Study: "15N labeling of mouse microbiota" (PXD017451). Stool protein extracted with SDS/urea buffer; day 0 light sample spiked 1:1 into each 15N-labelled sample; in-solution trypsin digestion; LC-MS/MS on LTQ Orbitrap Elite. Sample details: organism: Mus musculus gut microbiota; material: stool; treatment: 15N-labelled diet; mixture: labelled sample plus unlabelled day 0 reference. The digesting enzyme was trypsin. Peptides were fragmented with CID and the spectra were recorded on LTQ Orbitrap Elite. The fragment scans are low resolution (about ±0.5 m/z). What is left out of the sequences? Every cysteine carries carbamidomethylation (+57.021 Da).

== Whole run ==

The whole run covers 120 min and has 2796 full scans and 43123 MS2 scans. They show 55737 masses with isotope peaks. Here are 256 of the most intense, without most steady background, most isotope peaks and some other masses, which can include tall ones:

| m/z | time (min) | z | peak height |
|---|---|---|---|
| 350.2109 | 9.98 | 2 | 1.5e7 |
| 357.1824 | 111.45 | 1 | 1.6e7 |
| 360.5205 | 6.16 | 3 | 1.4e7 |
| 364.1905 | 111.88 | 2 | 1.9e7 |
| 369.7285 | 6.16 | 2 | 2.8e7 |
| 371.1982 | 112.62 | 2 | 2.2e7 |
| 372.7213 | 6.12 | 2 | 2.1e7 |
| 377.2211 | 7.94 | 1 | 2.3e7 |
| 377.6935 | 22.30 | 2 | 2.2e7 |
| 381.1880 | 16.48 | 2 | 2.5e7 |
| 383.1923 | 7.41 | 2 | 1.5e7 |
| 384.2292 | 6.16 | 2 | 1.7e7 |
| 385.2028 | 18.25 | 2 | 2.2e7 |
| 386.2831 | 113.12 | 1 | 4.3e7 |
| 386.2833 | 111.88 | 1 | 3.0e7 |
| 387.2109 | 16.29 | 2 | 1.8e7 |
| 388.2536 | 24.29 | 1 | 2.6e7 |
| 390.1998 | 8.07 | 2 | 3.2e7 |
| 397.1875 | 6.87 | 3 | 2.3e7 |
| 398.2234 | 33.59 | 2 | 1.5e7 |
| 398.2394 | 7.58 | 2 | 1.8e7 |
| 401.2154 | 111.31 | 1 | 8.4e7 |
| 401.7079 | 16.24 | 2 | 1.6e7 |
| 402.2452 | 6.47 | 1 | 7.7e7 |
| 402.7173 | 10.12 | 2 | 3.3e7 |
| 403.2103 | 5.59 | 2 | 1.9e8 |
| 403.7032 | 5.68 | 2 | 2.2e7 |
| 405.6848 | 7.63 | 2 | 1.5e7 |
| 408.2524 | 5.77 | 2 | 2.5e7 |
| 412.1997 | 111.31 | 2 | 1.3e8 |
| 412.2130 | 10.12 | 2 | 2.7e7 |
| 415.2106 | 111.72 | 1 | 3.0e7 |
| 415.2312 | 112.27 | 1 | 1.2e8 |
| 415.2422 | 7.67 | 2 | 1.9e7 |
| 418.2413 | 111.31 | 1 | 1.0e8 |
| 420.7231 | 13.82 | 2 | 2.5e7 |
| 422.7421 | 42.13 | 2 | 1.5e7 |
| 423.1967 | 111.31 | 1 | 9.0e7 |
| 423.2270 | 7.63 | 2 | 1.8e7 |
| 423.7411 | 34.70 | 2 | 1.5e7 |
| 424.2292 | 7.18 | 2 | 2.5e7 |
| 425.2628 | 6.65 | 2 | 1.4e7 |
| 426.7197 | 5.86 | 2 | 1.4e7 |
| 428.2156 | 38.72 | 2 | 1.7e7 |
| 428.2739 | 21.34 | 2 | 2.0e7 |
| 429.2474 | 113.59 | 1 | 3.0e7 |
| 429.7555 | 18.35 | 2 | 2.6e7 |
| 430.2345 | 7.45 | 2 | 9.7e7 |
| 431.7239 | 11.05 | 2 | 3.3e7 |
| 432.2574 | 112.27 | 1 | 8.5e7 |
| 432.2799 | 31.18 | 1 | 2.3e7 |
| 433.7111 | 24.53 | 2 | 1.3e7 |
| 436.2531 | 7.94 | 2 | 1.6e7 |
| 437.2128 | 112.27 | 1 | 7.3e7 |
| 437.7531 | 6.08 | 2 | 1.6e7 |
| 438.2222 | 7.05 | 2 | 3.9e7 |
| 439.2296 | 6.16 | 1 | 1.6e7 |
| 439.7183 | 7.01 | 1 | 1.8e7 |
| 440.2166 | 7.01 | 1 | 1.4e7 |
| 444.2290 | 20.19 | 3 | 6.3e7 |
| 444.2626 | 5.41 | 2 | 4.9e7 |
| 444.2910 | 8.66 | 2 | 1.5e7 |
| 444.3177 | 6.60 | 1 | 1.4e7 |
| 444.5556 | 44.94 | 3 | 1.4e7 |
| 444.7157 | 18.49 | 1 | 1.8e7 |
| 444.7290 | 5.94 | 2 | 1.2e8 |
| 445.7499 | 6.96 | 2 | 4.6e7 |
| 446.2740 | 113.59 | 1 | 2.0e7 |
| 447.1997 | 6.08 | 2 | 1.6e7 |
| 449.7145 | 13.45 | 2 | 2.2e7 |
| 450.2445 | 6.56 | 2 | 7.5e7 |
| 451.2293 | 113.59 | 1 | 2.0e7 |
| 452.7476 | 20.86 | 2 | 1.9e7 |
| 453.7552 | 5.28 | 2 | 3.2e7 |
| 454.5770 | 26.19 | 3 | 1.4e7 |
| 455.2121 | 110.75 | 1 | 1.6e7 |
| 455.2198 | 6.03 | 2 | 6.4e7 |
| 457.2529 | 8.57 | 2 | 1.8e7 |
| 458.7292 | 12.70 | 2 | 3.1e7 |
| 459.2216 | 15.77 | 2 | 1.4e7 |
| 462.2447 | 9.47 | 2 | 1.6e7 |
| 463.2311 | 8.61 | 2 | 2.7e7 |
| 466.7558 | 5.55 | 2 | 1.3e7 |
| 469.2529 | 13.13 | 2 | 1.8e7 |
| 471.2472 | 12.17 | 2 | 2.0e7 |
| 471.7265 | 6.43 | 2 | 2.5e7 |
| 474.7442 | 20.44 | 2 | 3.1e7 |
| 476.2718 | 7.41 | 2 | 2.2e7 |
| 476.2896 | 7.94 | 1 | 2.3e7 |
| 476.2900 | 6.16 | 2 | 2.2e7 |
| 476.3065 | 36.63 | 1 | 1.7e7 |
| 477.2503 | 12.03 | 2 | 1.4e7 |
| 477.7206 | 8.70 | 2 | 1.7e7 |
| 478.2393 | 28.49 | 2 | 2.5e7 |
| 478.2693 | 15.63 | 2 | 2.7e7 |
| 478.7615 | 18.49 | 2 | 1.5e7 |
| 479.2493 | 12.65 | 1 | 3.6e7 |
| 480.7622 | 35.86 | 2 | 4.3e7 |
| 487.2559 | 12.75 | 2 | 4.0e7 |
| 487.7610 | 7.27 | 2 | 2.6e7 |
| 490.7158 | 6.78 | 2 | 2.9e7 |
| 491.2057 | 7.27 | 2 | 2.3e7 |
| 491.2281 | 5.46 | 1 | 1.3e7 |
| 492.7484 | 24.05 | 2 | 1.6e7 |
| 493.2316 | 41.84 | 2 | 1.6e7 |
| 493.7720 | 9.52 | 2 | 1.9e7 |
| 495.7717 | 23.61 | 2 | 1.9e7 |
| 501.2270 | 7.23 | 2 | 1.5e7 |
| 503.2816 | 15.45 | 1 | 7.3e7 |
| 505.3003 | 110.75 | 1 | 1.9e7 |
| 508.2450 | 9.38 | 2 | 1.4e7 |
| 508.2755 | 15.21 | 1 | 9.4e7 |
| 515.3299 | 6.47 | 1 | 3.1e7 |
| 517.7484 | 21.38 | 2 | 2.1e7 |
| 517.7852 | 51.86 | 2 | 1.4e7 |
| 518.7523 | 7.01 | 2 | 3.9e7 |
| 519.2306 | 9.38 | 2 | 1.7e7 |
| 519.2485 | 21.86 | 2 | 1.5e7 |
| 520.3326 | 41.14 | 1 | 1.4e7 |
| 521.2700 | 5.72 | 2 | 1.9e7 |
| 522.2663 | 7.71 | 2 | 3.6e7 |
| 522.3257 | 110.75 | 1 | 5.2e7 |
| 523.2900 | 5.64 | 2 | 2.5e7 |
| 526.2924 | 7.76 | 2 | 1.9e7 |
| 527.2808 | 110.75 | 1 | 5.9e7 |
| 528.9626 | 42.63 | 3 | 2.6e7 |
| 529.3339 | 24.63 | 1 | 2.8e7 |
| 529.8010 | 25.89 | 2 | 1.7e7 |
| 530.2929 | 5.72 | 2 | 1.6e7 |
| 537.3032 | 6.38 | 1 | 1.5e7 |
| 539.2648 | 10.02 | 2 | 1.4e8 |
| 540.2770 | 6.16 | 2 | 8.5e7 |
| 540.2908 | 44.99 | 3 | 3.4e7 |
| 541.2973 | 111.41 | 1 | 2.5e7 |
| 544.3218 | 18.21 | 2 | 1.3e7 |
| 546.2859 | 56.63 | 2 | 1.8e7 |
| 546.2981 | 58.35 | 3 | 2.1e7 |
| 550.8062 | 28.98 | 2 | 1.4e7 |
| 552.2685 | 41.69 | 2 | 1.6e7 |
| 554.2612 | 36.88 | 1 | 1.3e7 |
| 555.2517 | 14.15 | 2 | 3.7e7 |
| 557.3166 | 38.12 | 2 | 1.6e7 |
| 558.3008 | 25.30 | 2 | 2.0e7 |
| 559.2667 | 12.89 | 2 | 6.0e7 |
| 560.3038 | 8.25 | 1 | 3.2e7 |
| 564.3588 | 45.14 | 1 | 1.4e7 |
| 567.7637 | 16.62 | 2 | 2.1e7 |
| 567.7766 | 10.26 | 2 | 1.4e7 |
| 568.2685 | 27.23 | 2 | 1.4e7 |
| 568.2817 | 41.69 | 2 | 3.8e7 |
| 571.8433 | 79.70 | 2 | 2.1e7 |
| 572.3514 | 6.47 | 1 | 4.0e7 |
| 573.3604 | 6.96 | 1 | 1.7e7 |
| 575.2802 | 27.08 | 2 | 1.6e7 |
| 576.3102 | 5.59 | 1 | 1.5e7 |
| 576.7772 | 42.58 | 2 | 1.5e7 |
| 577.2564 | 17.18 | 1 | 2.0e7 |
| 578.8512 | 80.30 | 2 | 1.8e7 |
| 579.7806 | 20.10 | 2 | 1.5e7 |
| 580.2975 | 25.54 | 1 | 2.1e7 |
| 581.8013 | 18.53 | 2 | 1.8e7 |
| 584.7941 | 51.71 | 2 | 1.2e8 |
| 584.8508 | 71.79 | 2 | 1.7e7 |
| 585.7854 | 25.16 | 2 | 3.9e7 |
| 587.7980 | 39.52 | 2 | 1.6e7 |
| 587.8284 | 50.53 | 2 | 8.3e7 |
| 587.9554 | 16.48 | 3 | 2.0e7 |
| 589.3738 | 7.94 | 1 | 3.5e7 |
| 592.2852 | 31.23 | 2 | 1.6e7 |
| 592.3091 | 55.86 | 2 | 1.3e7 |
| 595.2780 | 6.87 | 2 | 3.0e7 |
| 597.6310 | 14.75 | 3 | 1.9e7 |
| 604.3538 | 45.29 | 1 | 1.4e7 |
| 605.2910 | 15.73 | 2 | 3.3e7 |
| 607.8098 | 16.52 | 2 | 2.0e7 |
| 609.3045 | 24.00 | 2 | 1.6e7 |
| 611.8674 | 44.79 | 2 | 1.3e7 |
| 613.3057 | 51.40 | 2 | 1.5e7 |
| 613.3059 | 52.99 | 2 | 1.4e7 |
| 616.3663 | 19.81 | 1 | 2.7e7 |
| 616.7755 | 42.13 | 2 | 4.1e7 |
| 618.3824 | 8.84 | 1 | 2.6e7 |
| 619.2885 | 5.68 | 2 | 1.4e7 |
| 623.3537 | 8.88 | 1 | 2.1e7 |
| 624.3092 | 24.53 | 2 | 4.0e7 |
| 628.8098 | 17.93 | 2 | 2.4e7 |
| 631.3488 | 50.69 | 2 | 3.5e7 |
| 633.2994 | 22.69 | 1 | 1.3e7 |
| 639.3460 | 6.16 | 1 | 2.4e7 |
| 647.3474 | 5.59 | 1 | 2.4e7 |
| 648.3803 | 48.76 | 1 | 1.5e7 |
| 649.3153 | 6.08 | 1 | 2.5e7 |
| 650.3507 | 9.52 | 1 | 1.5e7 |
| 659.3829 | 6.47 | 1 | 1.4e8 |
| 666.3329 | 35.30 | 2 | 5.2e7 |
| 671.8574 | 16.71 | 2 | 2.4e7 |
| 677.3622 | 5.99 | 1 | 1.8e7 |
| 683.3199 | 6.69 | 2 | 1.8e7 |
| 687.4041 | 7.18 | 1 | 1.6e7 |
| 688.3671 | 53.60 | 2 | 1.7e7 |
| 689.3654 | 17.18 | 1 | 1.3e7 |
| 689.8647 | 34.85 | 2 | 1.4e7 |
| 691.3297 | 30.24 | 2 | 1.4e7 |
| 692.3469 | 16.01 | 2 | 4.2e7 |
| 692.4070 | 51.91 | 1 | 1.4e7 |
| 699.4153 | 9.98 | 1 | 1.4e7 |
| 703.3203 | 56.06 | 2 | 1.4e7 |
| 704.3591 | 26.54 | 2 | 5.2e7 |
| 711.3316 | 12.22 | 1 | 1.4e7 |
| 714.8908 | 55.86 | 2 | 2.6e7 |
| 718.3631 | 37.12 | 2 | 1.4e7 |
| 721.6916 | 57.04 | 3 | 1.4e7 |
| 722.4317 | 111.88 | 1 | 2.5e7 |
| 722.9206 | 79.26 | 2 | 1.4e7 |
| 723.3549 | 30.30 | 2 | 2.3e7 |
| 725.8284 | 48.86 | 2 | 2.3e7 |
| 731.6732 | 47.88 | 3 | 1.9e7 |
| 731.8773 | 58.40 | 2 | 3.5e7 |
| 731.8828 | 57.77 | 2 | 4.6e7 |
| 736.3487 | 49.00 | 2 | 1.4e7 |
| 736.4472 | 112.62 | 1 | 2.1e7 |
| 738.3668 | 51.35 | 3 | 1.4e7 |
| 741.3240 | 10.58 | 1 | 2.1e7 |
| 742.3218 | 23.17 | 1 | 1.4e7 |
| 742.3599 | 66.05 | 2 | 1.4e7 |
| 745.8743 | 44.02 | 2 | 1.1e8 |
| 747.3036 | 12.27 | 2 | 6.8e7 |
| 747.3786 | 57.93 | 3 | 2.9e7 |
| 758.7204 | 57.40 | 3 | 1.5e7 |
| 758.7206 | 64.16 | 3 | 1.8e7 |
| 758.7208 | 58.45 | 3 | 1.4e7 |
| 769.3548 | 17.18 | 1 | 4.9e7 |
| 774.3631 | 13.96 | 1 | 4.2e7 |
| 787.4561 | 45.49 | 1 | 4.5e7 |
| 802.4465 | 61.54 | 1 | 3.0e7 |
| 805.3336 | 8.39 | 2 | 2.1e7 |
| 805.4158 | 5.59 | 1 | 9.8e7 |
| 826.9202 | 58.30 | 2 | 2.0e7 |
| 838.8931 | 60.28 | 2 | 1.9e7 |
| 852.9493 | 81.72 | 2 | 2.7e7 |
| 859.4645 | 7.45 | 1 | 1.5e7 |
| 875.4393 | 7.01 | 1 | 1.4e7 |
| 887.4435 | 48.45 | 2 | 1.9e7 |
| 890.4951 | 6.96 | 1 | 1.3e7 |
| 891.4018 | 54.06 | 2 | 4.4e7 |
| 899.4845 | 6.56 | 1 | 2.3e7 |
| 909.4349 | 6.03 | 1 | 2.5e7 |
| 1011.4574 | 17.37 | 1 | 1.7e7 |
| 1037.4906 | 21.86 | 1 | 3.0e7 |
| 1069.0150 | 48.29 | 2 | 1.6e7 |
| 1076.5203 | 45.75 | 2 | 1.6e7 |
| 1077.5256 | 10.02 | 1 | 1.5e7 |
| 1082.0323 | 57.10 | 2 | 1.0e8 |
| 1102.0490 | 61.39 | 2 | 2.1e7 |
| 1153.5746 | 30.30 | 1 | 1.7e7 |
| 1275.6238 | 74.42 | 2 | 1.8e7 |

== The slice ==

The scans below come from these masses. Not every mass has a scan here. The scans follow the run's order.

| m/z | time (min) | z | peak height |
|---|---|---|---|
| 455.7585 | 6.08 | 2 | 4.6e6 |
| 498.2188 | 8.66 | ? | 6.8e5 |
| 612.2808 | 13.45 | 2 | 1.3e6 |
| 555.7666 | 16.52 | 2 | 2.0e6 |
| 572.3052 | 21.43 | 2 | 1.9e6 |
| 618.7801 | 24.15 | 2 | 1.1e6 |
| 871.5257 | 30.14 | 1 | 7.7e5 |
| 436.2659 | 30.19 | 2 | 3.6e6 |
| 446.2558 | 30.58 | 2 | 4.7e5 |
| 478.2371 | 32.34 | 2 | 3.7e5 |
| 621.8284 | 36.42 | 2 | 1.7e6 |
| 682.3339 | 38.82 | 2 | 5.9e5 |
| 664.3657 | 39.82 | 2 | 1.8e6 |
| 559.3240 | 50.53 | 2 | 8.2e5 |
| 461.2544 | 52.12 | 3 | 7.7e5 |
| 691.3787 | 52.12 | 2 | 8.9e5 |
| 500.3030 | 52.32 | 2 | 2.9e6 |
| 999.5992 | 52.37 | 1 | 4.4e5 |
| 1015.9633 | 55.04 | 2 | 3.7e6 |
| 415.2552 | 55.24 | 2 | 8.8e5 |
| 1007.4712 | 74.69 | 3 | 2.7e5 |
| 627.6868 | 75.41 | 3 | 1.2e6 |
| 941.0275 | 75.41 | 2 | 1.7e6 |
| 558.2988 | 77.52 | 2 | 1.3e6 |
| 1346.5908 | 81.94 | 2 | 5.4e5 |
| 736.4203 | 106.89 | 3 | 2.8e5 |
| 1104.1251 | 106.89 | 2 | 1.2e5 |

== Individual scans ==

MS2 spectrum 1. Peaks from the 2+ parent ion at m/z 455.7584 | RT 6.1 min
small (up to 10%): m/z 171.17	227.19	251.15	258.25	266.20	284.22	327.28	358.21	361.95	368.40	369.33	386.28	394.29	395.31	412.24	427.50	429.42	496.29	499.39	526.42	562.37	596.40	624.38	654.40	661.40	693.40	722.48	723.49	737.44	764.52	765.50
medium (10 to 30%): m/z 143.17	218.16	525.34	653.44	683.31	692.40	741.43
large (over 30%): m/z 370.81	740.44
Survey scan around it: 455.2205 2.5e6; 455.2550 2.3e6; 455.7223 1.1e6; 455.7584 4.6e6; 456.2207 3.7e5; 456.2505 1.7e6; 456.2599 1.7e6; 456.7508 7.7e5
Candidate: GISGAIQHK (99%)
Peak labels:
  143.17 a2
  171.17 b2
  258.25 b3
  266.20 y2-H2O
  284.22 y2
  327.28 y6(2+)
  358.21 a5
  370.81 y7(2+)
  386.28 b5
  394.29 y3-H2O
  412.24 y3
  499.39 b6
  525.34 y4
  526.42 y4 M+1
  596.40 y5
  653.44 y6
  654.40 y6 M+1
  722.48 y7-H2O
  723.49 y7-NH3
  740.44 y7
  741.43 y7 M+1
  764.52 b8
  765.50 b8 M+1

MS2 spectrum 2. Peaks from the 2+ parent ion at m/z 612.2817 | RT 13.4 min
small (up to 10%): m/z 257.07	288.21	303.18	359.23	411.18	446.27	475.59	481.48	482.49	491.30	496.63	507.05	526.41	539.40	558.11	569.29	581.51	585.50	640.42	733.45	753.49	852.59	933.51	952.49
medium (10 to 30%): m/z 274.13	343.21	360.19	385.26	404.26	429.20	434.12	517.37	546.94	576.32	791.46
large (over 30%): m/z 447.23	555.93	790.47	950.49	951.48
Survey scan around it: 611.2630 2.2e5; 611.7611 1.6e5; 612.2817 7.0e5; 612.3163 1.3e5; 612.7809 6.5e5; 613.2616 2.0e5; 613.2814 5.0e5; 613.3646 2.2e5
Candidate: ICCGESLTQR (99%)
Peak labels:
  274.13 b2
  303.18 y2
  404.26 y3
  434.12 b3
  491.30 b4
  517.37 y4
  546.94 y9-H2O(2+)
  555.93 y9(2+)
  733.45 y6
  790.47 y7
  791.46 y7 M+1
  933.51 y8-NH3
  950.49 y8
  951.48 y8 M+1

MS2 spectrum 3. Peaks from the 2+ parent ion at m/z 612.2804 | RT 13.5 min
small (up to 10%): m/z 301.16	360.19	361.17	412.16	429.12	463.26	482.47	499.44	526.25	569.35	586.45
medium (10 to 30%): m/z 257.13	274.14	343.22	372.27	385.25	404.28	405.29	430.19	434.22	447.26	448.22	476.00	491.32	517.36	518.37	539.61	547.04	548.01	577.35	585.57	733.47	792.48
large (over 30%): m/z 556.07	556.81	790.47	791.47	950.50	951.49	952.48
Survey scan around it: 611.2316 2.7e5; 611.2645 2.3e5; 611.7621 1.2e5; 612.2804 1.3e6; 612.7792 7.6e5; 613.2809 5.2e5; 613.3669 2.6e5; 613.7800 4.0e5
Same precursor as scan 2 and at about the same time. Recurring here: that scan's b3, b4, y3, y4, y6, y7, y8 and y9(2+).
Candidate: ICCGESLTQR (99%)
Peak labels:
  274.14 b2
  404.28 y3
  434.22 b3
  463.26 a4
  476.00 y8(2+)
  491.32 b4
  517.36 y4
  556.07 y9(2+)
  733.47 y6
  790.47 y7
  950.50 y8

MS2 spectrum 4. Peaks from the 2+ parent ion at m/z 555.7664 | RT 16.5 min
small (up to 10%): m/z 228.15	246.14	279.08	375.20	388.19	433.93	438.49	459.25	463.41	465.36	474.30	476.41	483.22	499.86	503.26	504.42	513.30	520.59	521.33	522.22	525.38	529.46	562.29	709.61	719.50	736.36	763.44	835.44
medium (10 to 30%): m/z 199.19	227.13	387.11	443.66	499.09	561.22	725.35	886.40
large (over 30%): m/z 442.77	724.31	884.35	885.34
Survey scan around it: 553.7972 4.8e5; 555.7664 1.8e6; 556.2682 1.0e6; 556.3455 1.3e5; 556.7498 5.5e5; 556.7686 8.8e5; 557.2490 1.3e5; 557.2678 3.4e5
Candidate: IICYGEEAR (99%)
Peak labels:
  199.19 a2
  227.13 b2
  246.14 y2
  375.20 y3
  387.11 b3
  388.19 b3 M+1
  442.77 y7(2+)
  499.09 y8(2+)
  504.42 y4
  522.22 a4
  561.22 y5
  562.29 y5 M+1
  724.31 y6
  725.35 y6 M+1
  736.36 b6
  884.35 y7
  885.34 y7 M+1

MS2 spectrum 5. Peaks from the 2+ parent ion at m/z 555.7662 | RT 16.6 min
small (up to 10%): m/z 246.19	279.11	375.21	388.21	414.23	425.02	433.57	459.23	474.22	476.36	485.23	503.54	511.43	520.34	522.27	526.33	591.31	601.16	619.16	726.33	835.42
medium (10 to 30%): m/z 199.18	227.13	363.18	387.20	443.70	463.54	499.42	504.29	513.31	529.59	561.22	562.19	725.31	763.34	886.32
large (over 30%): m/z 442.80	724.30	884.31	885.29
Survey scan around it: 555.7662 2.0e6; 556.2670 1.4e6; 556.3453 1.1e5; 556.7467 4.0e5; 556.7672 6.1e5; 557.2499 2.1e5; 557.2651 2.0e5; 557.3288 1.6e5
Same precursor as scan 4 and at about the same time. The peaks in common include scan 4's y2, y3, y4, y5, y6, y7, y7(2+) and y8(2+).
Candidate: IICYGEEAR (99%)
Peak labels:
  199.18 a2
  227.13 b2
  246.19 y2
  375.21 y3
  387.20 b3
  388.21 b3 M+1
  442.80 y7(2+)
  499.42 y8(2+)
  504.29 y4
  522.27 a4
  561.22 y5
  562.19 y5 M+1
  724.30 y6
  725.31 y6 M+1
  884.31 y7
  885.29 y7 M+1

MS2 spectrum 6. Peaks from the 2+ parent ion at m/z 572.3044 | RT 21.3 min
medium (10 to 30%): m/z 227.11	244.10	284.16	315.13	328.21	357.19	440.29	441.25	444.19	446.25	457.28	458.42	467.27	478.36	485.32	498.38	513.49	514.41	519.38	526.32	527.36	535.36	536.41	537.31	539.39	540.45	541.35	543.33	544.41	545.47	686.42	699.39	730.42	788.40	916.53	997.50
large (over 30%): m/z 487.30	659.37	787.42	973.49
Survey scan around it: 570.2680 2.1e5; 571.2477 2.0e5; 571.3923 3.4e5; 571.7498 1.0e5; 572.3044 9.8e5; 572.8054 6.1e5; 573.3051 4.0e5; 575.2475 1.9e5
Candidate: GLGEGAVNEAVK (99%)
Peak labels:
  357.19 b4
  446.25 y4
  457.28 a6
  467.27 b6-H2O
  485.32 b6
  487.30 y10(2+)
  659.37 y6
  730.42 y7
  787.42 y8
  788.40 y8 M+1
  916.53 y9
  973.49 y10
  997.50 b11

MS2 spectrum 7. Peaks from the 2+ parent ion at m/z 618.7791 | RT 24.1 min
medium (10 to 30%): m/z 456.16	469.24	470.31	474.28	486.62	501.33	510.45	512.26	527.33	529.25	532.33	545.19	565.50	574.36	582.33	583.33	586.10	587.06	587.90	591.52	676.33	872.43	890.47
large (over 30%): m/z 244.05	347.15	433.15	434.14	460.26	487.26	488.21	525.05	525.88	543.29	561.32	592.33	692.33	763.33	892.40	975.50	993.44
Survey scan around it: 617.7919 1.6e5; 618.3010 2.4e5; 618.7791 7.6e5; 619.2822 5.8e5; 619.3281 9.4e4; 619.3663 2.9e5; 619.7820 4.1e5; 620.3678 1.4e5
Candidate: DQTEAMTLGDR (99%)
Peak labels:
  244.05 b2
  347.15 y3
  456.16 b4-H2O
  460.26 y4
  474.28 b4
  545.19 b5
  561.32 y5
  676.33 b6
  692.33 y6
  763.33 y7
  872.43 b8-H2O
  890.47 b8
  892.40 y8
  993.44 y9

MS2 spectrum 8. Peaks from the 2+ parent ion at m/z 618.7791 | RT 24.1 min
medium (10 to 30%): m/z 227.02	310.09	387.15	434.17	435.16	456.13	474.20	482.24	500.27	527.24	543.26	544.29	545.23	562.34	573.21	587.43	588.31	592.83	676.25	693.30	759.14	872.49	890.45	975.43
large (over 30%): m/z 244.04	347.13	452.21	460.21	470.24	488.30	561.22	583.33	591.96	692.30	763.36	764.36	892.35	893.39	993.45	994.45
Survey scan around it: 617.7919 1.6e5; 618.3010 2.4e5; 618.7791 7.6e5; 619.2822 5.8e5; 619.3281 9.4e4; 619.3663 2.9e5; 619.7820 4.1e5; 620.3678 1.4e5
The same precursor as scan 7 and at about the same time. The peaks in common include that scan's b8, y3, y4, y5, y6, y7, y8 and y9.
Candidate: DQTEAMTLGDR (99%)
Peak labels:
  227.02 b2-NH3
  244.04 b2
  347.13 y3
  456.13 b4-H2O
  460.21 y4
  474.20 b4
  527.24 b5-H2O
  543.26 y5-H2O
  545.23 b5
  561.22 y5
  562.34 y5 M+1
  676.25 b6
  692.30 y6
  693.30 y6 M+1
  763.36 y7
  764.36 y7 M+1
  890.45 b8
  892.35 y8
  893.39 y8 M+1
  975.43 y9-H2O
  993.45 y9
  994.45 y9 M+1

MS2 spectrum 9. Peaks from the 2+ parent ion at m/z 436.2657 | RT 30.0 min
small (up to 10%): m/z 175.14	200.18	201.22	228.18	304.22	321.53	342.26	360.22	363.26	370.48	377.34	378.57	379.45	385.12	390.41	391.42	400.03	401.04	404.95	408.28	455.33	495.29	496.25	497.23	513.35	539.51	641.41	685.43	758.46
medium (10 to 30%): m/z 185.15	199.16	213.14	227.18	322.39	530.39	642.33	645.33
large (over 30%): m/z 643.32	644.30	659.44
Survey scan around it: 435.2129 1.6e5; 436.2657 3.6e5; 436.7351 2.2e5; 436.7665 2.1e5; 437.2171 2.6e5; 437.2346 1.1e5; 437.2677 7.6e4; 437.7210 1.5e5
Candidate: LVEIIER (85%) or none of these (15%)
Peak labels:
  175.14 y1
  185.15 a2
  213.14 b2
  304.22 y2
  342.26 b3
  455.33 b4
  513.35 y4-NH3
  530.39 y4
  641.41 y5-H2O
  642.33 y5-NH3
  659.44 y5
  758.46 y6

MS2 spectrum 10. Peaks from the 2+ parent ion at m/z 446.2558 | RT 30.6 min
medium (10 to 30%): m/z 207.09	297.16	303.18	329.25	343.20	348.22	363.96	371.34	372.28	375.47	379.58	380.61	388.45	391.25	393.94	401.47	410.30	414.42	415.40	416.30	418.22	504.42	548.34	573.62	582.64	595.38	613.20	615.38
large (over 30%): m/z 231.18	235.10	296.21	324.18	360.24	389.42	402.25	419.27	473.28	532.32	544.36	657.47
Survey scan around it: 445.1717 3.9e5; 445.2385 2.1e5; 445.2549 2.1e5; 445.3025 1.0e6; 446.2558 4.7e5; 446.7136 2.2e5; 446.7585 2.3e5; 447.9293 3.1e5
Candidate: YALAIGGAR (99%)
Peak labels:
  207.09 a2
  235.10 b2
  303.18 y3
  329.25 y7(2+)
  343.20 y4-NH3
  348.22 b3
  360.24 y4
  419.27 b4
  473.28 y5
  532.32 b5
  544.36 y6
  657.47 y7

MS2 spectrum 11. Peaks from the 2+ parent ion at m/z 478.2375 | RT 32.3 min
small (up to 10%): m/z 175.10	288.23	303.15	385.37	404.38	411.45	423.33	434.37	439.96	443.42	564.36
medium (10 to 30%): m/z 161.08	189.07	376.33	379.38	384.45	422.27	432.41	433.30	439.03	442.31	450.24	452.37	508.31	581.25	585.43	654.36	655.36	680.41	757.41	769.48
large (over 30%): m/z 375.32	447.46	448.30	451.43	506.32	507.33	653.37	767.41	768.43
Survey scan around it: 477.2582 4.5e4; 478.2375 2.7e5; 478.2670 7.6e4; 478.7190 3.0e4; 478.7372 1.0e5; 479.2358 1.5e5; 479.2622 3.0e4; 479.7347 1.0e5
Candidate: TSNFMSIR (99%)
Peak labels:
  161.08 a2
  175.10 y1
  189.07 b2
  288.23 y2
  303.15 b3
  375.32 y3
  384.45 y6(2+)
  422.27 a4
  450.24 b4
  506.32 y4
  564.36 b5-NH3
  581.25 b5
  653.37 y5
  767.41 y6

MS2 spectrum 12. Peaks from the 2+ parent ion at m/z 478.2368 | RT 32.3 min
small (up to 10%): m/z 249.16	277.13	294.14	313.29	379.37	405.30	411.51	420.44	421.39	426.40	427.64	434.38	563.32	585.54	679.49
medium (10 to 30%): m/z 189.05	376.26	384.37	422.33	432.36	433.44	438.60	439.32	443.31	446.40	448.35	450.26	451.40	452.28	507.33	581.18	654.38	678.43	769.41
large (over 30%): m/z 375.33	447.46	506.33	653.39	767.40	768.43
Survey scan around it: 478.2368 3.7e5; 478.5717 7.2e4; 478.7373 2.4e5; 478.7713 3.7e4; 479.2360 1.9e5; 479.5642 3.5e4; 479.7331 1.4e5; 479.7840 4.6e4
The same precursor as scan 11 and at about the same time. Recurring here: scan 11's b2, b4, y3, y4, y5, y6 and y6(2+).
Candidate: TSNFMSIR (99%)
Peak labels:
  189.05 b2
  375.33 y3
  376.26 y3 M+1
  384.37 y6(2+)
  450.26 b4
  506.33 y4
  507.33 y4 M+1
  563.32 b5-H2O
  653.39 y5
  654.38 y5 M+1
  767.40 y6
  768.43 y6 M+1

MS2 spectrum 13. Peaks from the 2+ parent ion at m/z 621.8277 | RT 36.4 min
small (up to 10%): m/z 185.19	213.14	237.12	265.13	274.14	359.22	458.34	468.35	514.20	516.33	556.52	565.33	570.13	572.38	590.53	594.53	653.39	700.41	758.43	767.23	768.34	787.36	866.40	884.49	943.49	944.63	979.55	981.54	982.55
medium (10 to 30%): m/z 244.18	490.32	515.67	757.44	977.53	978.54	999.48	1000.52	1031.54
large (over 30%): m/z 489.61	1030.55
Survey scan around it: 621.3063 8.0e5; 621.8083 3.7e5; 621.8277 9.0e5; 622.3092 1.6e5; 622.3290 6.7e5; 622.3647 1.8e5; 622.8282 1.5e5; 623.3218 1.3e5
Candidate: LVSWGQGGVDPK (99%)
Peak labels:
  185.19 a2
  213.14 b2
  244.18 y2
  359.22 y3
  468.35 b4-H2O
  515.67 y10(2+)
  565.33 y11(2+)
  572.38 y6
  653.39 b6-H2O
  757.44 y8
  758.43 y8 M+1
  866.40 b9-H2O
  884.49 b9
  943.49 y9
  944.63 y9 M+1
  981.54 b10-H2O
  999.48 b10
  1000.52 b10 M+1
  1030.55 y10
  1031.54 y10 M+1

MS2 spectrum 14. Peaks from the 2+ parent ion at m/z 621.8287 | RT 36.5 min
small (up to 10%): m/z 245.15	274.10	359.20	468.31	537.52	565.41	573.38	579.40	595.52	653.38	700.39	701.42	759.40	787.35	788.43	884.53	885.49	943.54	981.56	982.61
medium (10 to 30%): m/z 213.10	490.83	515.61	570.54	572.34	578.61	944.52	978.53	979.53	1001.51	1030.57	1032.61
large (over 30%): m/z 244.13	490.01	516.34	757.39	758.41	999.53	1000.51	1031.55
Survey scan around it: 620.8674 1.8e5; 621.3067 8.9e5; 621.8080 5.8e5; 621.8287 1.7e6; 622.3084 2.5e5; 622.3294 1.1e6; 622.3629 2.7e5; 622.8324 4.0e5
The same precursor as scan 13 and at about the same time. The peaks in common include that scan's b10, y2, y3, y6, y8, y9, y10 and y11(2+).
Candidate: LVSWGQGGVDPK (99%)
Peak labels:
  213.10 b2
  244.13 y2
  359.20 y3
  468.31 b4-H2O
  565.41 y11(2+)
  572.34 y6
  653.38 b6-H2O
  700.39 y7
  757.39 y8
  884.53 b9
  943.54 y9
  981.56 b10-H2O
  999.53 b10
  1030.57 y10

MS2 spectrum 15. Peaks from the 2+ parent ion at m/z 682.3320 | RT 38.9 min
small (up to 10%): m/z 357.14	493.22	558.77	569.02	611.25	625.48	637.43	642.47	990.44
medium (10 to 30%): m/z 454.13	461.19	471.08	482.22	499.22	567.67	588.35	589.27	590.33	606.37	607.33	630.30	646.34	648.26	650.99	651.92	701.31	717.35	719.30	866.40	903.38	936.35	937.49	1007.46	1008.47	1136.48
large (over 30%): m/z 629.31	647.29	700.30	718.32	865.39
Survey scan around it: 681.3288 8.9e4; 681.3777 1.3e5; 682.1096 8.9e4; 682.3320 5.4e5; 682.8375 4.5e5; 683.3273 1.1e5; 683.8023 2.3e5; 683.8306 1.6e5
Candidate: NLQ[Deamidated]AAFAGESQAR (95%)
Peak labels:
  357.14 b3
  461.19 y4
  482.22 b5-NH3
  499.22 b5
  569.02 y11(2+)
  590.33 y5
  625.48 y12(2+)
  629.31 b6-NH3 or y6-H2O
  646.34 b6
  647.29 y6
  648.26 y6 M+1
  700.30 b7-NH3 or y7-H2O
  717.35 b7
  718.32 y7
  719.30 y7 M+1
  865.39 y8
  866.40 y8 M+1
  903.38 b9
  936.35 y9
  937.49 y9 M+1
  990.44 b10
  1007.46 y10
  1008.47 y10 M+1
  1136.48 y11

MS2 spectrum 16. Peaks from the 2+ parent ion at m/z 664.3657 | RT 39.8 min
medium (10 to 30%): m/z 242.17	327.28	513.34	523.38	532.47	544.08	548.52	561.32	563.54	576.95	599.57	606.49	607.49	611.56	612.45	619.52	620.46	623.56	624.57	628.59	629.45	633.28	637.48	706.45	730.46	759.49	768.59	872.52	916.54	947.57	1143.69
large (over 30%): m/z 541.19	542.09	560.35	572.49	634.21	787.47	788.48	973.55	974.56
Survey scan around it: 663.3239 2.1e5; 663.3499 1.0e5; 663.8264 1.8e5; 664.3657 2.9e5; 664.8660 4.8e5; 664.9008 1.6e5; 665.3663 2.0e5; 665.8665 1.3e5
Relative to scan 6, this peptide measures about 184.12 Da heavier. Shared peaks include that scan's y7, y8, y9 and y10. Shifted by that mass: that scan's b4 to 541.19 (b6 here).
Candidate: ALGLGEGAVNEAVK (99%)
Peak labels:
  242.17 b3
  327.28 a4
  513.34 a6
  523.38 b6-H2O
  541.19 b6
  544.08 y11(2+)
  560.35 y5
  561.32 y5 M+1
  572.49 y12(2+)
  730.46 y7
  768.59 b9
  787.47 y8
  788.48 y8 M+1
  916.54 y9
  973.55 y10
  974.56 y10 M+1
  1143.69 y12

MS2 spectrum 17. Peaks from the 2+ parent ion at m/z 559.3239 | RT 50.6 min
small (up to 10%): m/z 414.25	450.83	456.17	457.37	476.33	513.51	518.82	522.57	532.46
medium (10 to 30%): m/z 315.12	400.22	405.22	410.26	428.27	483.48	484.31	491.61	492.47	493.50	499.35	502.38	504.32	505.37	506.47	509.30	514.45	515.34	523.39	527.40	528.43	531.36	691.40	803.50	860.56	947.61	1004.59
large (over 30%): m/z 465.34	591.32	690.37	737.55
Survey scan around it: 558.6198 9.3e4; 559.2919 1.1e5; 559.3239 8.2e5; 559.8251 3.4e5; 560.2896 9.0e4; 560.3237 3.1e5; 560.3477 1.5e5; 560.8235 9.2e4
Candidate: IGSGLVSVMVR (99%)
Peak labels:
  315.12 b4
  400.22 a5
  405.22 y3
  410.26 b5-H2O
  428.27 b5
  465.34 y9-H2O(2+)
  499.35 a6
  504.32 y4
  509.30 b6-H2O
  527.40 b6
  528.43 b6 M+1
  591.32 y5
  690.37 y6
  691.40 y6 M+1
  803.50 y7
  860.56 y8
  947.61 y9
  1004.59 y10

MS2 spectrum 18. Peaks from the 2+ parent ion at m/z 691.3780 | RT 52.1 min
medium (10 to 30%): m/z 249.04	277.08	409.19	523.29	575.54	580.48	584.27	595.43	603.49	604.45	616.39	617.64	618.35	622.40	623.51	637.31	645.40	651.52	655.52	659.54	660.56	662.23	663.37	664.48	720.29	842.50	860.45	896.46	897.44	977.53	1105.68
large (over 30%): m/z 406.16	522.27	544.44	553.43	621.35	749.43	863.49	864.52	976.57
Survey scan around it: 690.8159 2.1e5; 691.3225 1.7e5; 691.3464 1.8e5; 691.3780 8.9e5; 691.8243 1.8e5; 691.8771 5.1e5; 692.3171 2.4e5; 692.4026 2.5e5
Candidate: FEEINKVLFSR (99%)
Peak labels:
  249.04 a2
  277.08 b2
  406.16 b3
  409.19 y3
  522.27 y4
  523.29 y4 M+1
  544.44 y9-H2O(2+)
  553.43 y9(2+)
  621.35 y5
  622.40 y5 M+1
  749.43 y6
  842.50 b7-H2O
  860.45 b7
  863.49 y7
  864.52 y7 M+1
  976.57 y8
  977.53 y8 M+1
  1105.68 y9

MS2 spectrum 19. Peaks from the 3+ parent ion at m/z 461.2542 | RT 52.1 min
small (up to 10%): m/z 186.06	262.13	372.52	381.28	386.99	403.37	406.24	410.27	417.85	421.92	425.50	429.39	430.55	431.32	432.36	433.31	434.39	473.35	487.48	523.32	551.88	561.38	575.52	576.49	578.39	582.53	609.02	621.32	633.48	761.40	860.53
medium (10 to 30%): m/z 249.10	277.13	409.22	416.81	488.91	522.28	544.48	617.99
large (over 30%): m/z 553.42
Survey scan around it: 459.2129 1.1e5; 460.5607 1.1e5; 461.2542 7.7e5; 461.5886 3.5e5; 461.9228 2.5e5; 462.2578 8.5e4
The same neutral mass as scan 18, in a different charge state and at about the same time. Recurring here: scan 18's b2, b3, b7, y3, y4, y5 and y9(2+).
Candidate: FEEINKVLFSR (99%)
Peak labels:
  249.10 a2
  262.13 y2
  277.13 b2
  381.28 b6(2+)
  406.24 b3
  409.22 y3
  410.27 y3 M+1
  432.36 y7(2+)
  487.48 b8(2+)
  488.91 y8(2+)
  522.28 y4
  523.32 y4 M+1
  544.48 y9-H2O(2+)
  553.42 y9(2+)
  617.99 y10(2+)
  621.32 y5
  761.40 b6
  860.53 b7

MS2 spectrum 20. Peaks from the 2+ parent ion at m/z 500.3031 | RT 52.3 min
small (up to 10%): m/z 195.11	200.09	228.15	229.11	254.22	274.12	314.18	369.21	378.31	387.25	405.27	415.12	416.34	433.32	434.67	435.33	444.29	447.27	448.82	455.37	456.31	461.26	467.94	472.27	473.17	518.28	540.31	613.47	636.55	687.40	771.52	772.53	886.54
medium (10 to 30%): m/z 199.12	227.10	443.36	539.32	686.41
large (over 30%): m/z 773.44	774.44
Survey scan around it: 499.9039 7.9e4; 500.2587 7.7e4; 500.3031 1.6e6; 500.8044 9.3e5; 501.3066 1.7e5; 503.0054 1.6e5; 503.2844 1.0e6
Candidate: IISFGPRPL (99%)
Peak labels:
  199.12 a2
  227.10 b2
  229.11 y2
  314.18 b3
  387.25 y7(2+)
  433.32 a4
  443.36 b4-H2O
  444.29 b4-H2O M+1
  461.26 b4
  518.28 b5
  539.32 y5
  540.31 y5 M+1
  686.41 y6
  687.40 y6 M+1
  771.52 b7
  772.53 b7 M+1
  773.44 y7
  774.44 y7 M+1
  886.54 y8

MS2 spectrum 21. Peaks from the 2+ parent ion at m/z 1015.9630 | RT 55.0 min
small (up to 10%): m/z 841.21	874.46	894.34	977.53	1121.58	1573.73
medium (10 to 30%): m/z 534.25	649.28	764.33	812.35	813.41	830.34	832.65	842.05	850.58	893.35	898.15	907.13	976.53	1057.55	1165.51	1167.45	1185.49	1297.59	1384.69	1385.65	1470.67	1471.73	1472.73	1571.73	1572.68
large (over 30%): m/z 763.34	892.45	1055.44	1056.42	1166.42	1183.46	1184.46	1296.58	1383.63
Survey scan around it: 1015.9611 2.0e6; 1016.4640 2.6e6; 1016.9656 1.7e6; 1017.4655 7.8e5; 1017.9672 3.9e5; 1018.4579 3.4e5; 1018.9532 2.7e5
Candidate: MSIQTSSIQYENDDLMR (99%)
Peak labels:
  534.25 y4
  649.28 y5
  763.34 y6
  764.33 y6 M+1
  830.34 b8-H2O
  850.58 y14(2+)
  874.46 y7-H2O
  892.45 y7
  893.35 y7 M+1
  898.15 y15-H2O(2+)
  907.13 y15(2+)
  976.53 b9
  977.53 b9 M+1
  1055.44 y8
  1056.42 y8 M+1
  1121.58 b10-H2O
  1165.51 y9-H2O
  1183.46 y9
  1184.46 y9 M+1
  1296.58 y10
  1297.59 y10 M+1
  1383.63 y11
  1384.69 y11 M+1
  1470.67 y12
  1471.73 y12 M+1
  1571.73 y13
  1572.68 y13 M+1

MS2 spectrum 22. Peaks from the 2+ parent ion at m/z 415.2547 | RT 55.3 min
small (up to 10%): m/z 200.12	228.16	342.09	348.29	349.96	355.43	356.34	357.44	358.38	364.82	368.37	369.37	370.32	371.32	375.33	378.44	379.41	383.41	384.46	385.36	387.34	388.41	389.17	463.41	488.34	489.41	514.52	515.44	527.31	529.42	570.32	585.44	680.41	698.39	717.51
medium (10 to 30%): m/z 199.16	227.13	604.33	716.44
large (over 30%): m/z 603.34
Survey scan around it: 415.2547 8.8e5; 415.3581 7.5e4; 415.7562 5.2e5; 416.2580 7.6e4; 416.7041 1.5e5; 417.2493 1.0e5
Candidate: ILDLDKL (99%)
Peak labels:
  199.16 a2
  227.13 b2
  375.33 y3
  488.34 y4
  489.41 y4 M+1
  570.32 b5
  603.34 y5
  604.33 y5 M+1
  680.41 b6-H2O
  716.44 y6
  717.51 y6 M+1

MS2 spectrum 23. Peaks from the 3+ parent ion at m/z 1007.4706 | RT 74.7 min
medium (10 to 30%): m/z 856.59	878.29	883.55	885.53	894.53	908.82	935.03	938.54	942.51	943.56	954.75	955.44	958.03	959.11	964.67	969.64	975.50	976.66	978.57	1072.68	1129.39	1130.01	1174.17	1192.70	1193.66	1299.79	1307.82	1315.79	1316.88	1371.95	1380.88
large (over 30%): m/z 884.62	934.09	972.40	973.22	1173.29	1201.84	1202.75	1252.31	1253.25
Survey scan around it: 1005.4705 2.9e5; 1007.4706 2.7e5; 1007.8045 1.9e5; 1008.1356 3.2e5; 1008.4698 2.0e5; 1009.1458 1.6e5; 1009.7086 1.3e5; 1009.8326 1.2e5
Candidate: LFEQTGSNNYVFGLEESYGCLAGTHAR (90%)
Peak labels:
  884.62 y16(2+)
  934.09 y17(2+)
  942.51 y9
  943.56 y9 M+1
  1072.68 y19(2+)
  1173.29 y21(2+)
  1192.70 y11
  1201.84 y22(2+)
  1252.31 y23(2+)
  1380.88 y25(2+)

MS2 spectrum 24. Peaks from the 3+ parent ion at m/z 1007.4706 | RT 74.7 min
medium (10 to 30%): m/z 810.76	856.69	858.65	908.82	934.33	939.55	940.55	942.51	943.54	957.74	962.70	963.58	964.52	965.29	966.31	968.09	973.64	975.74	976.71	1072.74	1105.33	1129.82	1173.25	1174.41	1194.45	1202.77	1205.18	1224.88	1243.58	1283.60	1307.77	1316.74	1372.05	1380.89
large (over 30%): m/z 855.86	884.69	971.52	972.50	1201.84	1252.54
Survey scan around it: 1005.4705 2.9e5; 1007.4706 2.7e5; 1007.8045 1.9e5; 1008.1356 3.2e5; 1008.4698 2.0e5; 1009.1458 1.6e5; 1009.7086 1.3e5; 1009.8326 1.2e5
The same precursor as scan 23 and at about the same time. Shared peaks include that scan's y9, y16(2+), y17(2+), y19(2+), y21(2+), y22(2+), y23(2+) and y25(2+).
Candidate: LFEQTGSNNYVFGLEESYGCLAGTHAR (90%)
Peak labels:
  810.76 y15(2+)
  884.69 y16(2+)
  934.33 y17(2+)
  942.51 y9
  1072.74 y19(2+)
  1105.33 y10
  1129.82 y20(2+)
  1173.25 y21(2+)
  1201.84 y22(2+)
  1205.18 b21(2+)
  1252.54 y23(2+)
  1380.89 y25(2+)

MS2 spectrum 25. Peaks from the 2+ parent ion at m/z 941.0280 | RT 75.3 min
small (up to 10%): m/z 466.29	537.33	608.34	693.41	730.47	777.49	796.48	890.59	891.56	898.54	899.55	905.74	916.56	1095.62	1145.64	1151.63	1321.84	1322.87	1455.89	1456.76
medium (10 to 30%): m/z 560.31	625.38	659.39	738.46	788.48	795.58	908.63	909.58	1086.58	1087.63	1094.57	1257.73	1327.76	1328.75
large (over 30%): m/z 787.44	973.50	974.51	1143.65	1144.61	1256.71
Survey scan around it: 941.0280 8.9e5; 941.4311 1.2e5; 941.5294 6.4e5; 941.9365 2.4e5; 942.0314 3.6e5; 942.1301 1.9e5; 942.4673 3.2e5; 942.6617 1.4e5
Relative to scan 16, the neutral mass is about 553.32 Da heavier. The peaks in common include scan 16's y5, y7, y8, y9, y10 and y12. Moved by the same mass: that scan's b3 to 795.58 (b9 here), b6 to 1094.57 (b12 here), b9 to 1321.84 (b15 here).
Candidate: IGIAAQALGLGEGAVNEAVK (99%)
Peak labels:
  537.33 b6-NH3
  560.31 y5
  608.34 b7-NH3
  625.38 b7
  659.39 y6
  730.47 y7
  738.46 b8
  777.49 b9-H2O
  787.44 y8
  788.48 y8 M+1
  795.58 b9
  796.48 b9 M+1
  890.59 b10-H2O
  898.54 y9-H2O
  899.55 y9-NH3
  908.63 b10
  909.58 b10 M+1
  916.56 y9
  973.50 y10
  974.51 y10 M+1
  1086.58 y11
  1087.63 y11 M+1
  1094.57 b12
  1095.62 b12 M+1
  1143.65 y12
  1144.61 y12 M+1
  1151.63 b13
  1256.71 y13
  1257.73 y13 M+1
  1321.84 b15
  1322.87 b15 M+1
  1327.76 y14
  1328.75 y14 M+1
  1455.89 y15
  1456.76 y15 M+1

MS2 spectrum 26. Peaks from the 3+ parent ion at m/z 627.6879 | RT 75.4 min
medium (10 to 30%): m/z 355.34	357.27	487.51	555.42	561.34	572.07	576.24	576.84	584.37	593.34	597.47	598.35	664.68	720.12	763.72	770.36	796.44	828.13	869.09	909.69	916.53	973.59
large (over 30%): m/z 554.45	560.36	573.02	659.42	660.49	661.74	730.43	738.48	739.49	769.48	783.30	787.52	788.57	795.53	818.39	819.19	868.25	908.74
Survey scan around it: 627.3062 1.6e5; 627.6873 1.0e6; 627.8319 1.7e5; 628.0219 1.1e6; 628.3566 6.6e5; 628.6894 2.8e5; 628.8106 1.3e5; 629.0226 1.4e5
Same neutral mass as scan 25, in a different charge state and at about the same time. Shared peaks include scan 25's b9, b10, y5, y6, y7, y8, y9 and y10.
Candidate: IGIAAQALGLGEGAVNEAVK (99%)
Peak labels:
  355.34 b4
  487.51 y10(2+)
  554.45 b6
  555.42 b6 M+1
  560.36 y5
  561.34 y5 M+1
  576.24 b13(2+)
  659.42 y6
  660.49 y6 M+1
  661.74 b15(2+)
  664.68 y14(2+)
  730.43 y7
  738.48 b8
  739.49 b8 M+1
  783.30 b17(2+)
  787.52 y8
  788.57 y8 M+1
  795.53 b9
  796.44 b9 M+1
  818.39 b18(2+)
  868.25 b19(2+)
  908.74 b10
  909.69 b10 M+1
  916.53 y9
  973.59 y10

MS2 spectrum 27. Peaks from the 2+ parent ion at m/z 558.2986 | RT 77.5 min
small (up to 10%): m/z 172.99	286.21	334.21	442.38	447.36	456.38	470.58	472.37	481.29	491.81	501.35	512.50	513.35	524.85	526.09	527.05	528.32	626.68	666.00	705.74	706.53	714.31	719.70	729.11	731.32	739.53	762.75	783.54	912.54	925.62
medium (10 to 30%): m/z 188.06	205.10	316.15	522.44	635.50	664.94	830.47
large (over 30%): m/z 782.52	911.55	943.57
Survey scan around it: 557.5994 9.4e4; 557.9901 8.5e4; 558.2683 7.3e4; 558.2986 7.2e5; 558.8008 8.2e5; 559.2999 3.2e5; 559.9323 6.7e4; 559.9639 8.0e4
Candidate: TAIVHLFEW (99%)
Peak labels:
  205.10 y1
  286.21 b3
  316.15 y2-H2O
  334.21 y2
  472.37 y7(2+)
  481.29 y3
  522.44 b5
  635.50 b6
  731.32 y5
  782.52 b7
  783.54 b7 M+1
  830.47 y6
  911.55 b8
  912.54 b8 M+1
  925.62 y7-H2O
  943.57 y7

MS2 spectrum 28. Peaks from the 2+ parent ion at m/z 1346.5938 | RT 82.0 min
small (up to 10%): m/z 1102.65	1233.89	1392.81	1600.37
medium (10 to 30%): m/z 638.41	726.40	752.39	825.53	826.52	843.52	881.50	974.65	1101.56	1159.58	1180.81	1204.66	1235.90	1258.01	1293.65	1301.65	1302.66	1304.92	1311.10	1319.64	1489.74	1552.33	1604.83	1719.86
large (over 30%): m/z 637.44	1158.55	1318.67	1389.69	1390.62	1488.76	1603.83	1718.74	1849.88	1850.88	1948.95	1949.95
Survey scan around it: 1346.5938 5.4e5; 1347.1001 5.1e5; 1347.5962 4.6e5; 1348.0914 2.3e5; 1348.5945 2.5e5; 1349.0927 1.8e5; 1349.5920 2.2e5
Candidate: FGQGSGPIVMDDVACGGYEDYLWR (99%)
Peak labels:
  637.44 y4
  638.41 y4 M+1
  726.40 b8-H2O
  752.39 y5
  825.53 b9-H2O
  843.52 b9
  881.50 y6
  974.65 b10
  1101.56 y8
  1102.65 y8 M+1
  1158.55 y9
  1159.58 y9 M+1
  1180.81 y21(2+)
  1204.66 b12
  1301.65 y10-NH3
  1302.66 y10-NH3 M+1
  1318.67 y10
  1319.64 y10 M+1
  1389.69 y11
  1390.62 y11 M+1
  1488.76 y12
  1489.74 y12 M+1
  1603.83 y13
  1604.83 y13 M+1
  1718.74 y14
  1719.86 y14 M+1
  1849.88 y15
  1850.88 y15 M+1
  1948.95 y16
  1949.95 y16 M+1

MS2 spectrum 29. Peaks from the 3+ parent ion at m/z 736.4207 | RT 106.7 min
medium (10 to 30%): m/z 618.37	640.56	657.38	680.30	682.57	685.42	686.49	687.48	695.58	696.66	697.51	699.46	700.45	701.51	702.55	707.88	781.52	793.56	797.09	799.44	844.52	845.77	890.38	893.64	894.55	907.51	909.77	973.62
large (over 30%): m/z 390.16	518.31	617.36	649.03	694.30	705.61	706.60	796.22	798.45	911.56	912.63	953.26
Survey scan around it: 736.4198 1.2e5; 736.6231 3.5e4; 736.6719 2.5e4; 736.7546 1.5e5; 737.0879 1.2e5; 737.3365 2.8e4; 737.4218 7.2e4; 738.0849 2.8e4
Candidate: ISNIQEILPLLEQVVQSGAR (90%)
Peak labels:
  390.16 y4
  518.31 y5
  617.36 y6
  618.37 y6 M+1
  649.03 y12(2+)
  657.38 a6
  682.57 b12(2+)
  685.42 b6
  705.61 y13(2+)
  796.22 b14(2+)
  798.45 b7
  799.44 b7 M+1
  844.52 y8
  845.77 b15(2+)
  893.64 b8-H2O
  894.55 b8-NH3
  909.77 b16(2+)
  911.56 b8
  912.63 b8 M+1
  953.26 b17(2+)
  973.62 y9

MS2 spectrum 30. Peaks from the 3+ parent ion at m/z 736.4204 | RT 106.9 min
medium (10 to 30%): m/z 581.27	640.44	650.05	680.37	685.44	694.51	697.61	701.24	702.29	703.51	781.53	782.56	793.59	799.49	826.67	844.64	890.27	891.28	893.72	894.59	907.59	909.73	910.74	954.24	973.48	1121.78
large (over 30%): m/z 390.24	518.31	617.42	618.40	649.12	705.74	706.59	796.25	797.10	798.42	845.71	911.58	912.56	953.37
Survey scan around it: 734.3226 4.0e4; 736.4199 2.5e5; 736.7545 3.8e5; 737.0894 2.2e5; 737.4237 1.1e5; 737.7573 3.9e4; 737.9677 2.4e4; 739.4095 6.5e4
Same precursor as scan 29 and at about the same time. Shared peaks include scan 29's b17(2+), y4, y5, y6, y8, y9, y12(2+) and y13(2+).
Candidate: ISNIQEILPLLEQVVQSGAR (99%)
Peak labels:
  390.24 y4
  518.31 y5
  617.42 y6
  618.40 y6 M+1
  649.12 y12(2+)
  685.44 b6
  705.74 y13(2+)
  781.53 b7-NH3
  796.25 b14(2+)
  798.42 b7
  799.49 b7 M+1
  826.67 y15(2+)
  844.64 y8
  845.71 b15(2+)
  894.59 b8-NH3
  909.73 b16(2+)
  911.58 b8
  912.56 b8 M+1
  953.37 b17(2+)
  973.48 y9
  1121.78 b10

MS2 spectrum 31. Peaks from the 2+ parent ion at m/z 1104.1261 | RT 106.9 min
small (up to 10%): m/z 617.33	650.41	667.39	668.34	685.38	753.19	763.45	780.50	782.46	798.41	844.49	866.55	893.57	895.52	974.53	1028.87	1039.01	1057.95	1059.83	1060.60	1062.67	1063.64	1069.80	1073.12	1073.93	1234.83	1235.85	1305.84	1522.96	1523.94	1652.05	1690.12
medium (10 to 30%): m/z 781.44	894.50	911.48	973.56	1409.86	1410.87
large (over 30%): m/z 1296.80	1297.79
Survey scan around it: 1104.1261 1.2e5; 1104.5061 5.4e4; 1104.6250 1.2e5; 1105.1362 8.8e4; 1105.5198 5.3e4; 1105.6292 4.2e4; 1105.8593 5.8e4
Same neutral mass as scan 30, in a different charge state and at about the same time. Shared peaks include that scan's b6, b7, b8, y6, y8 and y9.
Candidate: ISNIQEILPLLEQVVQSGAR (90%)
Peak labels:
  617.33 y6
  667.39 b6-H2O
  668.34 b6-NH3
  685.38 b6
  780.50 b7-H2O
  781.44 b7-NH3
  782.46 b7-NH3 M+1
  798.41 b7
  844.49 y8
  893.57 b8-H2O
  894.50 b8-NH3
  895.52 b8-NH3 M+1
  911.48 b8
  973.56 y9
  974.53 y9 M+1
  1234.83 b11
  1235.85 b11 M+1
  1296.80 y12
  1297.79 y12 M+1
  1409.86 y13
  1410.87 y13 M+1
  1522.96 y14
  1523.94 y14 M+1
  1652.05 y15
  1690.12 b15

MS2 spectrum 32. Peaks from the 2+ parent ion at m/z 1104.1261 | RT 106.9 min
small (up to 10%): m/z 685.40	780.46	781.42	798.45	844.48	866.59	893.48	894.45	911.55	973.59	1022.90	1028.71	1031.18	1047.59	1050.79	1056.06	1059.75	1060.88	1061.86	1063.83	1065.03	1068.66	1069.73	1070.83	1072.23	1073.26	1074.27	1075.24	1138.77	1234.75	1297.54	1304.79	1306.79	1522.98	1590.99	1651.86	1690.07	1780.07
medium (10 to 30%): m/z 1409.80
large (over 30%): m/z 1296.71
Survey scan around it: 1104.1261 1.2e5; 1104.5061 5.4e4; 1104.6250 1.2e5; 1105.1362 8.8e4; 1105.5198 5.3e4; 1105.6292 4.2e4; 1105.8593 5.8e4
Same precursor as scan 31 and at about the same time. Shared peaks include scan 31's b11, b15, y8, y9, y12, y13, y14 and y15.
Candidate: ISNIQEILPLLEQVVQSGAR (99%)
Peak labels:
  685.40 b6
  780.46 b7-H2O
  781.42 b7-NH3
  798.45 b7
  844.48 y8
  893.48 b8-H2O
  894.45 b8-NH3
  911.55 b8
  973.59 y9
  1047.59 y19(2+)
  1068.66 y10-H2O
  1234.75 b11
  1296.71 y12
  1297.54 y12 M+1
  1409.80 y13
  1522.98 y14
  1590.99 b14
  1651.86 y15
  1690.07 b15
  1780.07 y16

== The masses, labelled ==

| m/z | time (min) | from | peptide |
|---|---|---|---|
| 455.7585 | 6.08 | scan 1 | GISGAIQHK |
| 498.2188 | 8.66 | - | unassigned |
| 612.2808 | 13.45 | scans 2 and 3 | ICCGESLTQR |
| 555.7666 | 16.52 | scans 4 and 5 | IICYGEEAR |
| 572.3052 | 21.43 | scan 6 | GLGEGAVNEAVK |
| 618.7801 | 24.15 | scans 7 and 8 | DQTEAMTLGDR |
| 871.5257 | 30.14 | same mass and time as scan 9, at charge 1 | LVEIIER |
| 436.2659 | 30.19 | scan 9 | LVEIIER |
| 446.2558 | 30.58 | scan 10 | YALAIGGAR |
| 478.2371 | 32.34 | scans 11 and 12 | TSNFMSIR |
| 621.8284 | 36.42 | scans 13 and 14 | LVSWGQGGVDPK |
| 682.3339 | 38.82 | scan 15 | NLQ[Deamidated]AAFAGESQAR |
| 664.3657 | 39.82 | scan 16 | ALGLGEGAVNEAVK |
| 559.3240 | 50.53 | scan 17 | IGSGLVSVMVR |
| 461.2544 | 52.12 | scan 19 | FEEINKVLFSR |
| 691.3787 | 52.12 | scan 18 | FEEINKVLFSR |
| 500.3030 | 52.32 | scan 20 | IISFGPRPL |
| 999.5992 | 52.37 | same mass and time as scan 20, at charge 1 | IISFGPRPL |
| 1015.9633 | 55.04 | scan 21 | MSIQTSSIQYENDDLMR |
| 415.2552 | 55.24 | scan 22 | ILDLDKL |
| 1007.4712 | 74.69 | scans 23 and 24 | LFEQTGSNNYVFGLEESYGCLAGTHAR |
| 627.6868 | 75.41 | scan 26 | IGIAAQALGLGEGAVNEAVK |
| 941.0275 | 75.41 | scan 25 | IGIAAQALGLGEGAVNEAVK |
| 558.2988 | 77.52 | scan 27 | TAIVHLFEW |
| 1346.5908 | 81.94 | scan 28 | FGQGSGPIVMDDVACGGYEDYLWR |
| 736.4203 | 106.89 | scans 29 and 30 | ISNIQEILPLLEQVVQSGAR |
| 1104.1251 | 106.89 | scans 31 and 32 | ISNIQEILPLLEQVVQSGAR |